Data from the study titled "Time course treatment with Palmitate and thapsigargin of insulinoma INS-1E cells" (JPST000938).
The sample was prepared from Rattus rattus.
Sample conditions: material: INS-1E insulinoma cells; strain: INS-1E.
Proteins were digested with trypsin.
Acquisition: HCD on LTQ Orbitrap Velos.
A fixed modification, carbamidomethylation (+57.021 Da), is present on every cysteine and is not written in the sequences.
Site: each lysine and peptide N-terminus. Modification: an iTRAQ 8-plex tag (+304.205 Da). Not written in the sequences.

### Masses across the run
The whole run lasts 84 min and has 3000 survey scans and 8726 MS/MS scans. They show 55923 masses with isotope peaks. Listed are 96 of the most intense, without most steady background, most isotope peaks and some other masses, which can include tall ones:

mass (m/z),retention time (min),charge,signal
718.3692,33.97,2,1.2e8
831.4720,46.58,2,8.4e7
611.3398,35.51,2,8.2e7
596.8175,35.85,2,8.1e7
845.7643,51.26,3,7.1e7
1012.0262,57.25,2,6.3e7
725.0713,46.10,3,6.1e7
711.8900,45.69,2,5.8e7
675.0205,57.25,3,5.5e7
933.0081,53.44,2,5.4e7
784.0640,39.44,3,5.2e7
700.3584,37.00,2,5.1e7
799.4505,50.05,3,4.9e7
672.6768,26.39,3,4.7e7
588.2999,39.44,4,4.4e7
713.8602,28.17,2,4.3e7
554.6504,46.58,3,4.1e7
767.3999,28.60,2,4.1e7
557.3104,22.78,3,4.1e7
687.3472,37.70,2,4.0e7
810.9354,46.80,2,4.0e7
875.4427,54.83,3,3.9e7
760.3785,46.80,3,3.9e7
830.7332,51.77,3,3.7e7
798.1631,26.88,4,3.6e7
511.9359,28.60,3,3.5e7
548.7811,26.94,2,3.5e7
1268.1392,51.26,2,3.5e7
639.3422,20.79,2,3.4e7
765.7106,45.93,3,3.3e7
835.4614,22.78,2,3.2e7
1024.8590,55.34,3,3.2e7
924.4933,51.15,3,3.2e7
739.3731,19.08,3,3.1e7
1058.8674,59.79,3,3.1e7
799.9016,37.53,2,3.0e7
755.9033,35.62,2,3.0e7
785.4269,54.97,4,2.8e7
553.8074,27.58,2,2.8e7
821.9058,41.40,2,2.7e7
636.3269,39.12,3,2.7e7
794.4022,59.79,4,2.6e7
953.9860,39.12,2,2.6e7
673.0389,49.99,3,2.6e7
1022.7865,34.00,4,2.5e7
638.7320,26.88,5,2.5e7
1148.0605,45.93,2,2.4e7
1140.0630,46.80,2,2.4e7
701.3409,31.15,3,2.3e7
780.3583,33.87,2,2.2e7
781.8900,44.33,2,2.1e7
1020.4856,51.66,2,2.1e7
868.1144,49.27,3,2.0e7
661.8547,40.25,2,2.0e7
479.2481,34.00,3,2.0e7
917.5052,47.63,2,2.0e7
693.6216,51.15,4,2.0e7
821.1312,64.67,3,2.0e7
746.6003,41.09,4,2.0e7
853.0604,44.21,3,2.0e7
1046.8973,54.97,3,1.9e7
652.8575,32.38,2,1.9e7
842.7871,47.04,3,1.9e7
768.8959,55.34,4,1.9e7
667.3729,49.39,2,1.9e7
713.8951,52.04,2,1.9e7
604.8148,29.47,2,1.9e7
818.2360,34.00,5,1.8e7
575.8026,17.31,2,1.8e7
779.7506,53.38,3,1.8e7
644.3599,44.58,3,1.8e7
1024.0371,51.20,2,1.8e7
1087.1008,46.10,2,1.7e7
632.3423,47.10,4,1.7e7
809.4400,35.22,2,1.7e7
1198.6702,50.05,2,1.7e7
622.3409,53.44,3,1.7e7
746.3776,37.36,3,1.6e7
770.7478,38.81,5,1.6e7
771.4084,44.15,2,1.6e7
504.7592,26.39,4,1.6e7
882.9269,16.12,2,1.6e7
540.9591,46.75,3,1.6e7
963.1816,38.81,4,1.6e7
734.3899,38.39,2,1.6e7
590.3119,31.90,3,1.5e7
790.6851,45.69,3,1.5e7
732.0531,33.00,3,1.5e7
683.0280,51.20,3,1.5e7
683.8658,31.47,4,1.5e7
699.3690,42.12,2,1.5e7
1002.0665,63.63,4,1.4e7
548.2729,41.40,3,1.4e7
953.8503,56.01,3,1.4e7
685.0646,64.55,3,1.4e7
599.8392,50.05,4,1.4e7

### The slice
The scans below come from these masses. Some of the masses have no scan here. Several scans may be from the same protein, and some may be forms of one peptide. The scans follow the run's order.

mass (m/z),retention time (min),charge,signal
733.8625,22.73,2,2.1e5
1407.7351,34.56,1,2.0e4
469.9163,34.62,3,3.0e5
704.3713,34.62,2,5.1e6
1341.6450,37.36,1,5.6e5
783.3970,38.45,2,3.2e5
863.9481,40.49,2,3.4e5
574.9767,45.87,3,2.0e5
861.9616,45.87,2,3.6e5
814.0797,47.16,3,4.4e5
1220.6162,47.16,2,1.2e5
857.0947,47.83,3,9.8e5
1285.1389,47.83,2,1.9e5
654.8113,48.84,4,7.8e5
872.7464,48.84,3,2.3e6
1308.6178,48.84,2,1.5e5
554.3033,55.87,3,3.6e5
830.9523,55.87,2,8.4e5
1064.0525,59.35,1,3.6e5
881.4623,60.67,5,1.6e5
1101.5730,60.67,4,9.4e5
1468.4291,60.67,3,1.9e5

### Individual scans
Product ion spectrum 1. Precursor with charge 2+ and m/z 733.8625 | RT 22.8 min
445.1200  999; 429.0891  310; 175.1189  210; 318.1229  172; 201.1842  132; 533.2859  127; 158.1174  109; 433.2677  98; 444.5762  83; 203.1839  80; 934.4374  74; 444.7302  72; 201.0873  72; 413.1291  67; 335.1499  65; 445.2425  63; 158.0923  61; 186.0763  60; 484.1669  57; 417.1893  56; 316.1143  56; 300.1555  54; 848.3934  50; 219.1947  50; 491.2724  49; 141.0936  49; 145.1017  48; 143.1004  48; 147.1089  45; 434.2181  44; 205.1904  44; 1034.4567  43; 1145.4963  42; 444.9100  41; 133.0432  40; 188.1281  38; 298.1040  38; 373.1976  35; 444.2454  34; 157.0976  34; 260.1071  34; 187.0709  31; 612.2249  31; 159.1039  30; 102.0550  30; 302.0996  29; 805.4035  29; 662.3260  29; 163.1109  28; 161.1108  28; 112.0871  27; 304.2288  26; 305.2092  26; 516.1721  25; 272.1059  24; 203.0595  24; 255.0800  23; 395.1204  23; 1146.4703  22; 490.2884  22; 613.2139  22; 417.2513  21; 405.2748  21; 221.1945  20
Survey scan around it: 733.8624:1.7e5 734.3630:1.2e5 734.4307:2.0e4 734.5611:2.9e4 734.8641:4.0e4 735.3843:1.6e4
What each peak is: y1 = 175.1189, y2 = 335.1499, y3 = 434.2181, y4 = 533.2859, y5 = 662.3260, y7 = 848.3934, y9 = 1034.4567, b1 = 433.2677, b2 = 490.2884, b5 = 805.4035, b6 = 934.4374, y1-NH3 = 158.0923, y2-NH3 = 318.1229, y3-NH3 = 417.1893, a1 = 405.2748, int EDA-H2O = 298.1040, int AEV = 300.1555, int GED = 302.0996, int EDA = 316.1143, E immonium = 102.0550, R-NH3 immonium = 112.0871, C(cam) immonium = 133.0432, cleaved tag = 305.2092
Interpretation: QGEDAEVVCR (high, 99%)
From: Neural cell adhesion molecule 2 (Ncam2, Q6RKB3, Rattus norvegicus)

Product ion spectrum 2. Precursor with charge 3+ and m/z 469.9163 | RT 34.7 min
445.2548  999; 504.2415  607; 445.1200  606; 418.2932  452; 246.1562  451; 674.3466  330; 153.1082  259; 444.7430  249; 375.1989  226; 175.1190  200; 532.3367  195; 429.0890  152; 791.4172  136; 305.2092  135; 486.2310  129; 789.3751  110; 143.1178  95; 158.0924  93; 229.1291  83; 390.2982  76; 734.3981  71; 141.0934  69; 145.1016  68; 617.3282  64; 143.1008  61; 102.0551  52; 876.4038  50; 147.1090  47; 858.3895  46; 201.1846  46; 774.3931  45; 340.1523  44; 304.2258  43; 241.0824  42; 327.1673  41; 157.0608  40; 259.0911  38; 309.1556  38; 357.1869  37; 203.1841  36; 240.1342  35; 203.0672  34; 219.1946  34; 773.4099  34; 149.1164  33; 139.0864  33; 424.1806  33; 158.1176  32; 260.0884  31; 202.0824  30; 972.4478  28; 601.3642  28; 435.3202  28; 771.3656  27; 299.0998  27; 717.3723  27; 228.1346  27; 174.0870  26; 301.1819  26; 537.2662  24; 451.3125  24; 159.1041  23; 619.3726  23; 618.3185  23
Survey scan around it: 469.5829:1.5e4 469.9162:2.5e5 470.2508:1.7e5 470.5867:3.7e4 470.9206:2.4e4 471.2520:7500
What each peak is: y1 = 175.1190, y2 = 246.1562, y3 = 375.1989, y4 = 504.2415, y5 = 617.3282, y6 = 674.3466, y7 = 789.3751, y8 = 876.4038, b1 = 418.2932, b2 = 532.3367, b3 = 619.3726, b4 = 734.3981, b5 = 791.4172, y1-NH3 = 158.0924, y2-NH3 = 229.1291, y3-H2O = 357.1869, y4-H2O = 486.2310, y7-H2O = 771.3656, y8-H2O = 858.3895, y9-H2O = 972.4478, b3-H2O = 601.3642, b4-NH3 = 717.3723, b5-H2O = 773.4099, b5-NH3 = 774.3931, a1 = 390.2982, int NS-CO = 174.0870, int NS = 202.0824, int SD = 203.0672, int EE-H2O = 241.0824, int EE = 259.0911, int SDG = 260.0884, E immonium = 102.0551, cleaved tag = 305.2092
Interpretation: LNSDGLEEAR (high, 99%)
From: Phosphoglycerate mutase (Bpgm, Q7TP58, Rattus norvegicus)

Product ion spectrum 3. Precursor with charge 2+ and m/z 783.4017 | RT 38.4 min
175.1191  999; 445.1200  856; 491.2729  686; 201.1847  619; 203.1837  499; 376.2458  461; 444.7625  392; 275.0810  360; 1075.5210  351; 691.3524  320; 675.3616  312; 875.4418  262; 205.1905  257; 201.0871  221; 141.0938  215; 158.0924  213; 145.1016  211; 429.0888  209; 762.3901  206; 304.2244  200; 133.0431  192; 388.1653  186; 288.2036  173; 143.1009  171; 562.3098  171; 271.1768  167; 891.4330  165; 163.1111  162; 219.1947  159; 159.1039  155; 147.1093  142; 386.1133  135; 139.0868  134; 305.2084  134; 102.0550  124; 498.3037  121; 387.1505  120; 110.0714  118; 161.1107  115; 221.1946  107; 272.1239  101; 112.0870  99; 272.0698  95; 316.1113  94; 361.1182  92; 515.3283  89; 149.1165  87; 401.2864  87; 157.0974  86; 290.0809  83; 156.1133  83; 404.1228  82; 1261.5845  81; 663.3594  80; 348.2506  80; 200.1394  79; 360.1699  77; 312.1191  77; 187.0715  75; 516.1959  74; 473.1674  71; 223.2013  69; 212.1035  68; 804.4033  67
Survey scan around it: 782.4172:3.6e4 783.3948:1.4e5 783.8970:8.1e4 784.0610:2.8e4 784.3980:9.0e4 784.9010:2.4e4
What each peak is: y1 = 175.1191, y2 = 288.2036, y3 = 401.2864, y4 = 515.3283, y5 = 675.3616, y6 = 804.4033, y7 = 875.4418, y9 = 1075.5210, b1 = 376.2458, b2 = 491.2729, b3 = 562.3098, b4 = 691.3524, b5 = 762.3901, b6 = 891.4330, y1-NH3 = 158.0924, y2-NH3 = 271.1768, y4-NH3 = 498.3037, b9-NH3 = 1261.5845, a1 = 348.2506, a4 = 663.3594, int AEA = 272.1239, int DAE = 316.1113, int AEC = 361.1182, int ECN-H2O = 386.1133, int DAEA = 387.1505, int CNI = 388.1653, int ECN = 404.1228, E immonium = 102.0550, R-NH3 immonium = 112.0870, C(cam) immonium = 133.0431, cleaved tag = 305.2084
Interpretation: ADAEAECNILR (fairly high, 90%)
From: SAGA-associated factor 29 (Sgf29, P0C606, Rattus norvegicus)

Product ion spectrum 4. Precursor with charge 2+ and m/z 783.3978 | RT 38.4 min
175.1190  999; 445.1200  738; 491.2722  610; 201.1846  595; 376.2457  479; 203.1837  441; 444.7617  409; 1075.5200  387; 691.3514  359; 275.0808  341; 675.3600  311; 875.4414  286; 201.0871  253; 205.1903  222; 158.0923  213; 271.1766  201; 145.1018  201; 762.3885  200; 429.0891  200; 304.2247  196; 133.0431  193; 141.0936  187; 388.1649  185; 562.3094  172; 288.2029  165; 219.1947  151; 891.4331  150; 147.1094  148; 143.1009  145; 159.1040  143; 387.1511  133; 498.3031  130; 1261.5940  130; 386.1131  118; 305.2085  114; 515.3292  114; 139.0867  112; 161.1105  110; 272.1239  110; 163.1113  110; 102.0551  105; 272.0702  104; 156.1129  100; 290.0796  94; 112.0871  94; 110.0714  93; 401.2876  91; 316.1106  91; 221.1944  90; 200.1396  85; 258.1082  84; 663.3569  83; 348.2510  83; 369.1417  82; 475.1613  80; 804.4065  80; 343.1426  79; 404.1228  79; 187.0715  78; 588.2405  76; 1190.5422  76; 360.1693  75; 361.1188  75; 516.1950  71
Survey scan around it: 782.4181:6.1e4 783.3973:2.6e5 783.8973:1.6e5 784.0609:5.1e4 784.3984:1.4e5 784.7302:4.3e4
The same precursor as scan 3 and at about the same time. Recurring here: that scan's y1, y2, y3, y4, y5, y6, y7 and y9.
What each peak is: y1 = 175.1190, y2 = 288.2029, y3 = 401.2876, y4 = 515.3292, y5 = 675.3600, y6 = 804.4065, y7 = 875.4414, y9 = 1075.5200, y10 = 1190.5422, b1 = 376.2457, b2 = 491.2722, b3 = 562.3094, b4 = 691.3514, b5 = 762.3885, b6 = 891.4331, y1-NH3 = 158.0923, y2-NH3 = 271.1766, y4-NH3 = 498.3031, a1 = 348.2510, a4 = 663.3569, int DA = 187.0715, int AE = 201.0871, int EC-H2O = 272.0702, int AEA = 272.1239, int CN = 275.0808, int EC = 290.0796, int DAE = 316.1106, int AEC = 361.1188, int ECN-H2O = 386.1131, int DAEA = 387.1511, int CNI = 388.1649, int ECN = 404.1228, int AECN = 475.1613, E immonium = 102.0551, R-NH3 immonium = 112.0871, C(cam) immonium = 133.0431, cleaved tag = 305.2085
Interpretation: ADAEAECNILR (high, 99%)
From: SAGA-associated factor 29 (Sgf29, P0C606, Rattus norvegicus)

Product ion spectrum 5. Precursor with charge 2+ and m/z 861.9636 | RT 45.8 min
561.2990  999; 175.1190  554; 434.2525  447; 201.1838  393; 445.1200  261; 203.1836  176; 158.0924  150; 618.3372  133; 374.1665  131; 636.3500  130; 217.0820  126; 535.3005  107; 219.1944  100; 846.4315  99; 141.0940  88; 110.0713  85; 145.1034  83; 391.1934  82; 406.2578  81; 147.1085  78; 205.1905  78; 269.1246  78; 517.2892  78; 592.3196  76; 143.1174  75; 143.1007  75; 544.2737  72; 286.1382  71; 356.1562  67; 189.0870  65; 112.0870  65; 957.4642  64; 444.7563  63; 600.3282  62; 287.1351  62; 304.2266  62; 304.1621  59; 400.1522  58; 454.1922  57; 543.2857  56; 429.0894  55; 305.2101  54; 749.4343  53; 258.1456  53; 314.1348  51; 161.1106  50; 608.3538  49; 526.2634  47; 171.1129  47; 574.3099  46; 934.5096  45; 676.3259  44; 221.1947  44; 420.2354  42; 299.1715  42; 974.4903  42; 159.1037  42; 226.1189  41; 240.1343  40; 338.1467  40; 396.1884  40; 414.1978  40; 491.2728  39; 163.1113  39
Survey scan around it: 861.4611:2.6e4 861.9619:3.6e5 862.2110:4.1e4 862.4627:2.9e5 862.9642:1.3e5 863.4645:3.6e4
What each peak is: y1 = 175.1190, y2 = 304.1621, y3 = 391.1934, y5 = 561.2990, y6 = 676.3259, y8 = 846.4315, y9 = 974.4903, b1 = 434.2525, b2 = 535.3005, b3 = 636.3500, b4 = 749.4343, b6 = 934.5096, y1-NH3 = 158.0924, y2-NH3 = 287.1351, y3-NH3 = 374.1665, y5-H2O = 543.2857, y9-NH3 = 957.4642, b2-H2O = 517.2892, b3-H2O = 618.3372, a1 = 406.2578, a3 = 608.3538, int GL-CO = 143.1174, int GL = 171.1129, int SE-CO = 189.0870, int SE = 217.0820, int GLS-H2O = 240.1343, int GLS = 258.1456, int GLD = 286.1382, int IQG = 299.1715, int QGLD = 414.1978, R-NH3 immonium = 112.0870, cleaved tag = 305.2101
Interpretation: ETTIQGLDGLSER (high, 99%)
From: Fructose-bisphosphate aldolase B (Aldob, P00884, Rattus norvegicus)

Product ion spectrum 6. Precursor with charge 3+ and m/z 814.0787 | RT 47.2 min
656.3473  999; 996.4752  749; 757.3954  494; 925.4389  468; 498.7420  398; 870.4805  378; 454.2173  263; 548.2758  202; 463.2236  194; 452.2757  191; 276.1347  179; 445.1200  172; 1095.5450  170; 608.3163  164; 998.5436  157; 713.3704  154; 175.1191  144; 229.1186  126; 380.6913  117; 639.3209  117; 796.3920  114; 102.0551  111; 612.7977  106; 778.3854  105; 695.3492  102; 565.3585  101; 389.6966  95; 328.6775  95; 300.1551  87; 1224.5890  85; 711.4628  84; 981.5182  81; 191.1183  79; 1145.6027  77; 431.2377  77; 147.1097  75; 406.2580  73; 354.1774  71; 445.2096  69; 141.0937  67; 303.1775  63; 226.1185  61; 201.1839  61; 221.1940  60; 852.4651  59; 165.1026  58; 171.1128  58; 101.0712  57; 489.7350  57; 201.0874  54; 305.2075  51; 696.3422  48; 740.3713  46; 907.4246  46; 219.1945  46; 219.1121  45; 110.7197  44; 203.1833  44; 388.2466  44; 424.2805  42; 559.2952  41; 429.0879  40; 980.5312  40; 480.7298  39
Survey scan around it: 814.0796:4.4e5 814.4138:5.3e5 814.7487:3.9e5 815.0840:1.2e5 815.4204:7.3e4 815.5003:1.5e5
What each peak is: y1 = 175.1191, y2 = 303.1775, y3 = 431.2377, y4 = 559.2952, y5 = 656.3473, y5^2 = 328.6775, y6 = 757.3954, y7 = 870.4805, y8 = 998.5436, y9 = 1145.6027, b1 = 406.2580, b3 = 608.3163, b4 = 695.3492, b5 = 796.3920, b6 = 925.4389, b7 = 996.4752, b8 = 1095.5450, b9 = 1224.5890, y5-NH3 = 639.3209, y6-NH3 = 740.3713, y7-H2O = 852.4651, y8-H2O = 980.5312, y8-NH3 = 981.5182, b5-H2O = 778.3854, b6-H2O = 907.4246, int AV = 171.1128, int AF-CO = 191.1183, int EA = 201.0874, int AF = 219.1121, int PQ = 226.1185, int VE = 229.1186, int FQ = 276.1347, int EAV = 300.1551, int PQQ = 354.1774, Q immonium = 101.0712, E immonium = 102.0551, cleaved tag = 305.2075, b4 13C = 696.3422
Interpretation: TSDSTEAVEAFQLTPQQQR (high, 99%)
From: E3 ubiquitin-protein ligase UHRF (Uhrf2, A0ABK0LZ93, Rattus norvegicus)

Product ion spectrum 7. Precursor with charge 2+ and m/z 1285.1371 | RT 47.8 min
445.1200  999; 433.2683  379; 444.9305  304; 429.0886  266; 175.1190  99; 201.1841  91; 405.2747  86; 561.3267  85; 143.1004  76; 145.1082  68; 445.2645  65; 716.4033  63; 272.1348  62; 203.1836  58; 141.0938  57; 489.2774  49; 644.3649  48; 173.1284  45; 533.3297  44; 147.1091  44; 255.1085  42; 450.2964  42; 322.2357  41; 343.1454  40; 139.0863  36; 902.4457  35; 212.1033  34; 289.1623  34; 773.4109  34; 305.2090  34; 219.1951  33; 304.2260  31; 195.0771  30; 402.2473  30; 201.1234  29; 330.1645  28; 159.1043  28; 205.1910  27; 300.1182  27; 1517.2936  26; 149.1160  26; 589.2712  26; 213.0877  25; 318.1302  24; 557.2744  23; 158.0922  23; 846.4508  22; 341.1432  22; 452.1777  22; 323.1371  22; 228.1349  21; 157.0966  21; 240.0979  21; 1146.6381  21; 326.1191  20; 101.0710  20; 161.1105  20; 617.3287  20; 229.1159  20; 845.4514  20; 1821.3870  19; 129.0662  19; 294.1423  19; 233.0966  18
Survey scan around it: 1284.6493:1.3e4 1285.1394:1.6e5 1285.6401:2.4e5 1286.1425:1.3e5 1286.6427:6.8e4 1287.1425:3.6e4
What each peak is: y1 = 175.1190, y2 = 289.1623, y3 = 402.2473, y4 = 489.2774, y5 = 617.3287, y6 = 716.4033, y7 = 845.4514, y10 = 1146.6381, b1 = 433.2683, b2 = 561.3267, y1-NH3 = 158.0922, y2-NH3 = 272.1348, b3-CH4SO = 644.3649, b4-CH4SO = 773.4109, b5-CH4SO = 902.4457, a1 = 405.2747, a2 = 533.3297, int STE-H2O = 300.1182, int STE = 318.1302, int TVE = 330.1645, Q immonium = 101.0710, cleaved tag = 305.2090
Interpretation: QQM[Oxidation]EEQTVELSTEVQSLNR (high, 99%)
From: DNA repair protein RAD50 (Rad50, Q9JIL8, Rattus norvegicus)

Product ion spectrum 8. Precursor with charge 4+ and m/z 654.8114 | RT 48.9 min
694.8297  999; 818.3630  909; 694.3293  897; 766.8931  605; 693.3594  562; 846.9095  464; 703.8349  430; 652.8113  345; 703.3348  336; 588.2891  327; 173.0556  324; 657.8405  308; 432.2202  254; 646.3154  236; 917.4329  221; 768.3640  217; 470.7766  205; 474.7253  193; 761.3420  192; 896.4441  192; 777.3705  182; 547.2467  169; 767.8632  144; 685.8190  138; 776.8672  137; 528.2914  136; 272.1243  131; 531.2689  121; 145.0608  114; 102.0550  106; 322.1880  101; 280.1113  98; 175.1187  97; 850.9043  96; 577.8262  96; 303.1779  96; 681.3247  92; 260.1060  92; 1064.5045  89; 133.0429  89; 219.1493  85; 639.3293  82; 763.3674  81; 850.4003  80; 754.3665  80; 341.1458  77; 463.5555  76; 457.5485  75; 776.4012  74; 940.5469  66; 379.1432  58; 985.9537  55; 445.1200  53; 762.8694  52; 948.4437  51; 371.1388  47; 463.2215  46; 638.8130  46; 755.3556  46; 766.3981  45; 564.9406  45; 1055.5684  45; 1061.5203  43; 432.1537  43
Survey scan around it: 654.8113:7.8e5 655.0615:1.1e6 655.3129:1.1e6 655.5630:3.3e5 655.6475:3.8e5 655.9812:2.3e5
What each peak is: y1 = 175.1187, y3 = 303.1779, y4 = 432.2202, y5 = 547.2467, y6 = 646.3154, y7 = 761.3420, y8 = 818.3630, y9 = 917.4329, y10 = 1064.5045, b4 = 776.4012, b6 = 948.4437, b6^2 = 474.7253, b7 = 1061.5203, b7^2 = 531.2689, b8^2 = 588.2891, b9^2 = 652.8113, b10^2 = 703.3348, b11^2 = 776.8672, b12^2 = 850.4003, b15^2 = 985.9537, b10-H2O^2 = 694.3293, b10-NH3^2 = 694.8297, b11-H2O^2 = 767.8632, b11-NH3^2 = 768.3640, int GD-CO = 145.0608, int GD = 173.0556, int VGD = 272.1243, E immonium = 102.0550, b10^2 13C = 703.8349, b11^2 13C = 777.3705, b12^2 13C = 850.9043
Interpretation: NGYHGDLNETFFVGDVDEGAR (high, 99%)
From: Methionine aminopeptidase (Metap1, D3ZE72, Rattus norvegicus)

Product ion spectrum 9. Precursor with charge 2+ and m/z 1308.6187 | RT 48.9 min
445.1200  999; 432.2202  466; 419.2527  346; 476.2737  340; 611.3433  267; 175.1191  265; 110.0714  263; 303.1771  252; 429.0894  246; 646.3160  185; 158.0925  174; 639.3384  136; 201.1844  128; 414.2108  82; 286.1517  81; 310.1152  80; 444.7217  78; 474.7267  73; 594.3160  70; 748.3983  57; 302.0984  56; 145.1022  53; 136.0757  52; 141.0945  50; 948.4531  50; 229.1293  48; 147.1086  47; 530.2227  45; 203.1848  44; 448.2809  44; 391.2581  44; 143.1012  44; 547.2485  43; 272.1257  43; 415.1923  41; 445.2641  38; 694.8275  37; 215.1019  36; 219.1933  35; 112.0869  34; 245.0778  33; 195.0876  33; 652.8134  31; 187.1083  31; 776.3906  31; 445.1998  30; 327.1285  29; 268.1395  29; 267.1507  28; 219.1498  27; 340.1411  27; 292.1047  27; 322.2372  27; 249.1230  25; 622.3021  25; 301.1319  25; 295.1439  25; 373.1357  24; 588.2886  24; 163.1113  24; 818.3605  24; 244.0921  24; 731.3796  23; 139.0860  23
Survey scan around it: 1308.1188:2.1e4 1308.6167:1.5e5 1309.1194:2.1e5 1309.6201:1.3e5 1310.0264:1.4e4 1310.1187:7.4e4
Same neutral mass as scan 8, in a different charge state and at about the same time. The peaks in common include that scan's b4, b6, y1, y3, y4, y5, y6 and y8.
What each peak is: y1 = 175.1191, y3 = 303.1771, y4 = 432.2202, y5 = 547.2485, y6 = 646.3160, y8 = 818.3605, b1 = 419.2527, b2 = 476.2737, b3 = 639.3384, b4 = 776.3906, b6 = 948.4531, y1-NH3 = 158.0925, y2-NH3 = 229.1293, y3-NH3 = 286.1517, y4-H2O = 414.2108, y4-NH3 = 415.1923, y5-NH3 = 530.2227, b3-NH3 = 622.3021, b10-NH3^2 = 694.8275, a1 = 391.2581, a2 = 448.2809, a3 = 611.3433, a4 = 748.3983, int DV-CO = 187.1083, int HG = 195.0876, int DV = 215.1019, int NE = 244.0921, int DE = 245.0778, int TF = 249.1230, int FF-CO = 267.1507, int VGD = 272.1257, int FF = 295.1439, int YH = 301.1319, int DEG = 302.0984, int HGD = 310.1152, int DEGA = 373.1357, H immonium = 110.0714, R-NH3 immonium = 112.0869, Y immonium = 136.0757
Interpretation: NGYHGDLNETFFVGDVDEGAR (high, 99%)
From: Methionine aminopeptidase (Metap1, D3ZE72, Rattus norvegicus)

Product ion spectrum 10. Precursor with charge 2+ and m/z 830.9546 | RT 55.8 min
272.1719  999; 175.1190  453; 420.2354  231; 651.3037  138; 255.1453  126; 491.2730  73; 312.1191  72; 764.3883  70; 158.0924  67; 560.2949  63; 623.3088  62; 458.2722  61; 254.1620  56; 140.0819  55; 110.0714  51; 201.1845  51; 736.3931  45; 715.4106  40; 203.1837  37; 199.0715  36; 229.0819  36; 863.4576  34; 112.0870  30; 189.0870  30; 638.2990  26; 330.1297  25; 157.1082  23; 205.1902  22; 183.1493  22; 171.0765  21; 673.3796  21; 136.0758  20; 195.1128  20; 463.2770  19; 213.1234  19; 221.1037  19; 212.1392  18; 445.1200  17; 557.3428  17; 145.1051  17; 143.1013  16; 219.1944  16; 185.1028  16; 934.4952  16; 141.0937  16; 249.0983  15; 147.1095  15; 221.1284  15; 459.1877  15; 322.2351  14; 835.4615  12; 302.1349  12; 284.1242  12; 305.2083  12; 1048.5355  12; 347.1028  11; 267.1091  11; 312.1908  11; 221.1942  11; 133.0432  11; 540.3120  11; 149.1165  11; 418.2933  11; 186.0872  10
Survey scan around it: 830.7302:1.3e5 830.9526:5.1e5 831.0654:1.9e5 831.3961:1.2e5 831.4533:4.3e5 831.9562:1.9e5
What each peak is: y1 = 175.1190, y2 = 272.1719, b1 = 420.2354, b2 = 491.2730, b3 = 651.3037, b4 = 764.3883, b5 = 863.4576, b6 = 934.4952, b7 = 1048.5355, y1-H2O = 157.1082, y1-NH3 = 158.0924, y2-H2O = 254.1620, y2-NH3 = 255.1453, a2 = 463.2770, a3 = 623.3088, a4 = 736.3931, a5 = 835.4615, int AN = 186.0872, R-NH3 immonium = 112.0870, C(cam) immonium = 133.0432, cleaved tag = 305.2083
Interpretation: DACLVANILDPR (high, 99%)
From: Vacuolar protein sorting-associated protein 53 homolog (Vps53, A6HGU5, Rattus norvegicus)

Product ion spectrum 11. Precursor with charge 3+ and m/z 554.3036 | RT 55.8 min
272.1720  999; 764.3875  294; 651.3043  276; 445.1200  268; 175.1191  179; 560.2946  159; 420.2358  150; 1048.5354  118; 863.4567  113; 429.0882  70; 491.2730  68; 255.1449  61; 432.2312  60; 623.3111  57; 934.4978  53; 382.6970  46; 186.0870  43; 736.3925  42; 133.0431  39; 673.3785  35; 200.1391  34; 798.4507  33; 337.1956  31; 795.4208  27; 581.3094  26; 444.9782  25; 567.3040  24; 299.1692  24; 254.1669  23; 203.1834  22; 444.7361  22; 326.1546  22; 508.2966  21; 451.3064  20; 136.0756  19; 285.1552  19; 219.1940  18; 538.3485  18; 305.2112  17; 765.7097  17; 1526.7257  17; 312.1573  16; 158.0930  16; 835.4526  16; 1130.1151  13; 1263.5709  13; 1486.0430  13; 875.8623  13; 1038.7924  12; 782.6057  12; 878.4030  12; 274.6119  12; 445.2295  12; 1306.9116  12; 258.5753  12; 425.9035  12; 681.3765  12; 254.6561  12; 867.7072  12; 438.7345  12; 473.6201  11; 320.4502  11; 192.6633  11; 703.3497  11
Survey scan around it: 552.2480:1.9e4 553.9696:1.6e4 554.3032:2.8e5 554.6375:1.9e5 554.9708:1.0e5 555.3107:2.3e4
The same neutral mass as scan 10, at another charge and at about the same time. Shared peaks include that scan's b2, b3, b4, b5, b6, b7, y1 and y2.
What each peak is: y1 = 175.1191, y2 = 272.1720, y7 = 798.4507, b1 = 420.2358, b2 = 491.2730, b3 = 651.3043, b4 = 764.3875, b5 = 863.4567, b6 = 934.4978, b7 = 1048.5354, y1-NH3 = 158.0930, y2-NH3 = 255.1449, a3 = 623.3111, a4 = 736.3925, a5 = 835.4526, int AN = 186.0870, int VAN = 285.1552, int ANI = 299.1692, C(cam) immonium = 133.0431, cleaved tag = 305.2112
Interpretation: DACLVANILDPR (high, 99%)
From: Vacuolar protein sorting-associated protein 53 homolog (Vps53, A6HGU5, Rattus norvegicus)

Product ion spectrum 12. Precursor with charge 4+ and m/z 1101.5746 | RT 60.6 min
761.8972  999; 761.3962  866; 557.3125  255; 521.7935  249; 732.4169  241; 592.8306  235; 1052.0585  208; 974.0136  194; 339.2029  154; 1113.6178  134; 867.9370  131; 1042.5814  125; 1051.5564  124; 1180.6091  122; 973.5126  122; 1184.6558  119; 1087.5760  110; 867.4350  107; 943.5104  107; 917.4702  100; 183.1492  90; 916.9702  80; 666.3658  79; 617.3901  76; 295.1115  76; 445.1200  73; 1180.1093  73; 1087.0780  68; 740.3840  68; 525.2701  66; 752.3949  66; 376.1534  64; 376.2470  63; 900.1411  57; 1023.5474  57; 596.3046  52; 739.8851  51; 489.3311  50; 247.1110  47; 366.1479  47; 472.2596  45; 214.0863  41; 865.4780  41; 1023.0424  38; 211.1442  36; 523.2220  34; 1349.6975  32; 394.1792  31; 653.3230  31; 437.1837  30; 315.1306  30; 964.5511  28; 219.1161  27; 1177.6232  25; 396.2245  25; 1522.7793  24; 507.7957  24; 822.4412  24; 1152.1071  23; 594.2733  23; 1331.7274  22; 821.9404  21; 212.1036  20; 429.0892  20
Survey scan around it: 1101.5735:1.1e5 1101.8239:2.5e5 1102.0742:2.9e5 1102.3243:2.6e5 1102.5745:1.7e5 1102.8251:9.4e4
What each peak is: y13^2 = 761.3962, y15^2 = 867.4350, y16^2 = 916.9702, y17^2 = 973.5126, y18^2 = 1023.0424, y19^2 = 1051.5564, y20^2 = 1087.0780, y22^2 = 1180.1093, b1 = 376.2470, b2 = 489.3311, b3 = 617.3901, b4 = 732.4169, b6 = 943.5104, b7 = 1042.5814, b8 = 1113.6178, b9 = 1184.6558, b10 = 1331.7274, y11-H2O = 1349.6975, y13-H2O^2 = 752.3949, int QGE = 315.1306, int PIQ = 339.2029, int AFM[Oxidation] = 366.1479, int M[Oxidation]VE = 376.1534, int FM[Oxidation]V = 394.1792, int PIQG = 396.2245, int AAFM[Oxidation] = 437.1837, int FM[Oxidation]VE = 523.2220, int PIQGE = 525.2701, int PIQGEA = 596.3046, y13^2 13C = 761.8972, y15^2 13C = 867.9370, y16^2 13C = 917.4702, y17^2 13C = 974.0136, y18^2 13C = 1023.5474, y19^2 13C = 1052.0585, y20^2 13C = 1087.5760, y22^2 13C = 1180.6091
Interpretation: ALQDPNVAAFM[Oxidation]VEPIQGEAGVIVPDPGYLTGVRELCTR (fairly high, 90%)
From: Ornithine aminotransferase, mitochondrial (Oat, P04182, Rattus norvegicus)

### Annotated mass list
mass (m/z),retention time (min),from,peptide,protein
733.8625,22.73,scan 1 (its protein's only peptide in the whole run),QGEDAEVVCR,Ncam2 (rests on one peptide)
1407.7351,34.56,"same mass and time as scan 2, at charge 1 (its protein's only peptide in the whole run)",LNSDGLEEAR,Bpgm (rests on one peptide)
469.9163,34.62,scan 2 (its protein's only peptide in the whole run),LNSDGLEEAR,Bpgm (rests on one peptide)
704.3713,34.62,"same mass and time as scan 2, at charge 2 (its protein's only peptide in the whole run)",LNSDGLEEAR,Bpgm (rests on one peptide)
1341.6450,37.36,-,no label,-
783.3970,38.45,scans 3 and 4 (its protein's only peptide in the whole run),ADAEAECNILR,Sgf29 (rests on one peptide)
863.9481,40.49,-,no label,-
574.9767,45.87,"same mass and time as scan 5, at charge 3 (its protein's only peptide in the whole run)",ETTIQGLDGLSER,Aldob (rests on one peptide)
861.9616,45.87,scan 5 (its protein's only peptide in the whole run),ETTIQGLDGLSER,Aldob (rests on one peptide)
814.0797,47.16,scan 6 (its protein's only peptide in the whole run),TSDSTEAVEAFQLTPQQQR,Uhrf2 (rests on one peptide)
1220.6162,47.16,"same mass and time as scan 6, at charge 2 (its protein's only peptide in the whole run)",TSDSTEAVEAFQLTPQQQR,Uhrf2 (rests on one peptide)
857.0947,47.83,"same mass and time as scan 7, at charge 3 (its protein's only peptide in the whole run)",QQM[Oxidation]EEQTVELSTEVQSLNR,Rad50 (rests on one peptide)
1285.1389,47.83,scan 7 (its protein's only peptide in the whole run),QQM[Oxidation]EEQTVELSTEVQSLNR,Rad50 (rests on one peptide)
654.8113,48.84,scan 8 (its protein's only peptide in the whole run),NGYHGDLNETFFVGDVDEGAR,Metap1 (rests on one peptide)
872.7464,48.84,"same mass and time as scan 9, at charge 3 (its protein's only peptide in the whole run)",NGYHGDLNETFFVGDVDEGAR,Metap1 (rests on one peptide)
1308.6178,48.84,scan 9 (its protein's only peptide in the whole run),NGYHGDLNETFFVGDVDEGAR,Metap1 (rests on one peptide)
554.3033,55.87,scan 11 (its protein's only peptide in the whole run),DACLVANILDPR,Vps53 (rests on one peptide)
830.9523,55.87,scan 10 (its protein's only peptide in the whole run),DACLVANILDPR,Vps53 (rests on one peptide)
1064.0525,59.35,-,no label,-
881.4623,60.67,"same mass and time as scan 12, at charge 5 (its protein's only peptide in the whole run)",ALQDPNVAAFM[Oxidation]VEPIQGEAGVIVPDPGYLTGVRELCTR,Oat (rests on one peptide)
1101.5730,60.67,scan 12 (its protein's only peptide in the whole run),ALQDPNVAAFM[Oxidation]VEPIQGEAGVIVPDPGYLTGVRELCTR,Oat (rests on one peptide)
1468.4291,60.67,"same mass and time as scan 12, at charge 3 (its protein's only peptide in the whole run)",ALQDPNVAAFM[Oxidation]VEPIQGEAGVIVPDPGYLTGVRELCTR,Oat (rests on one peptide)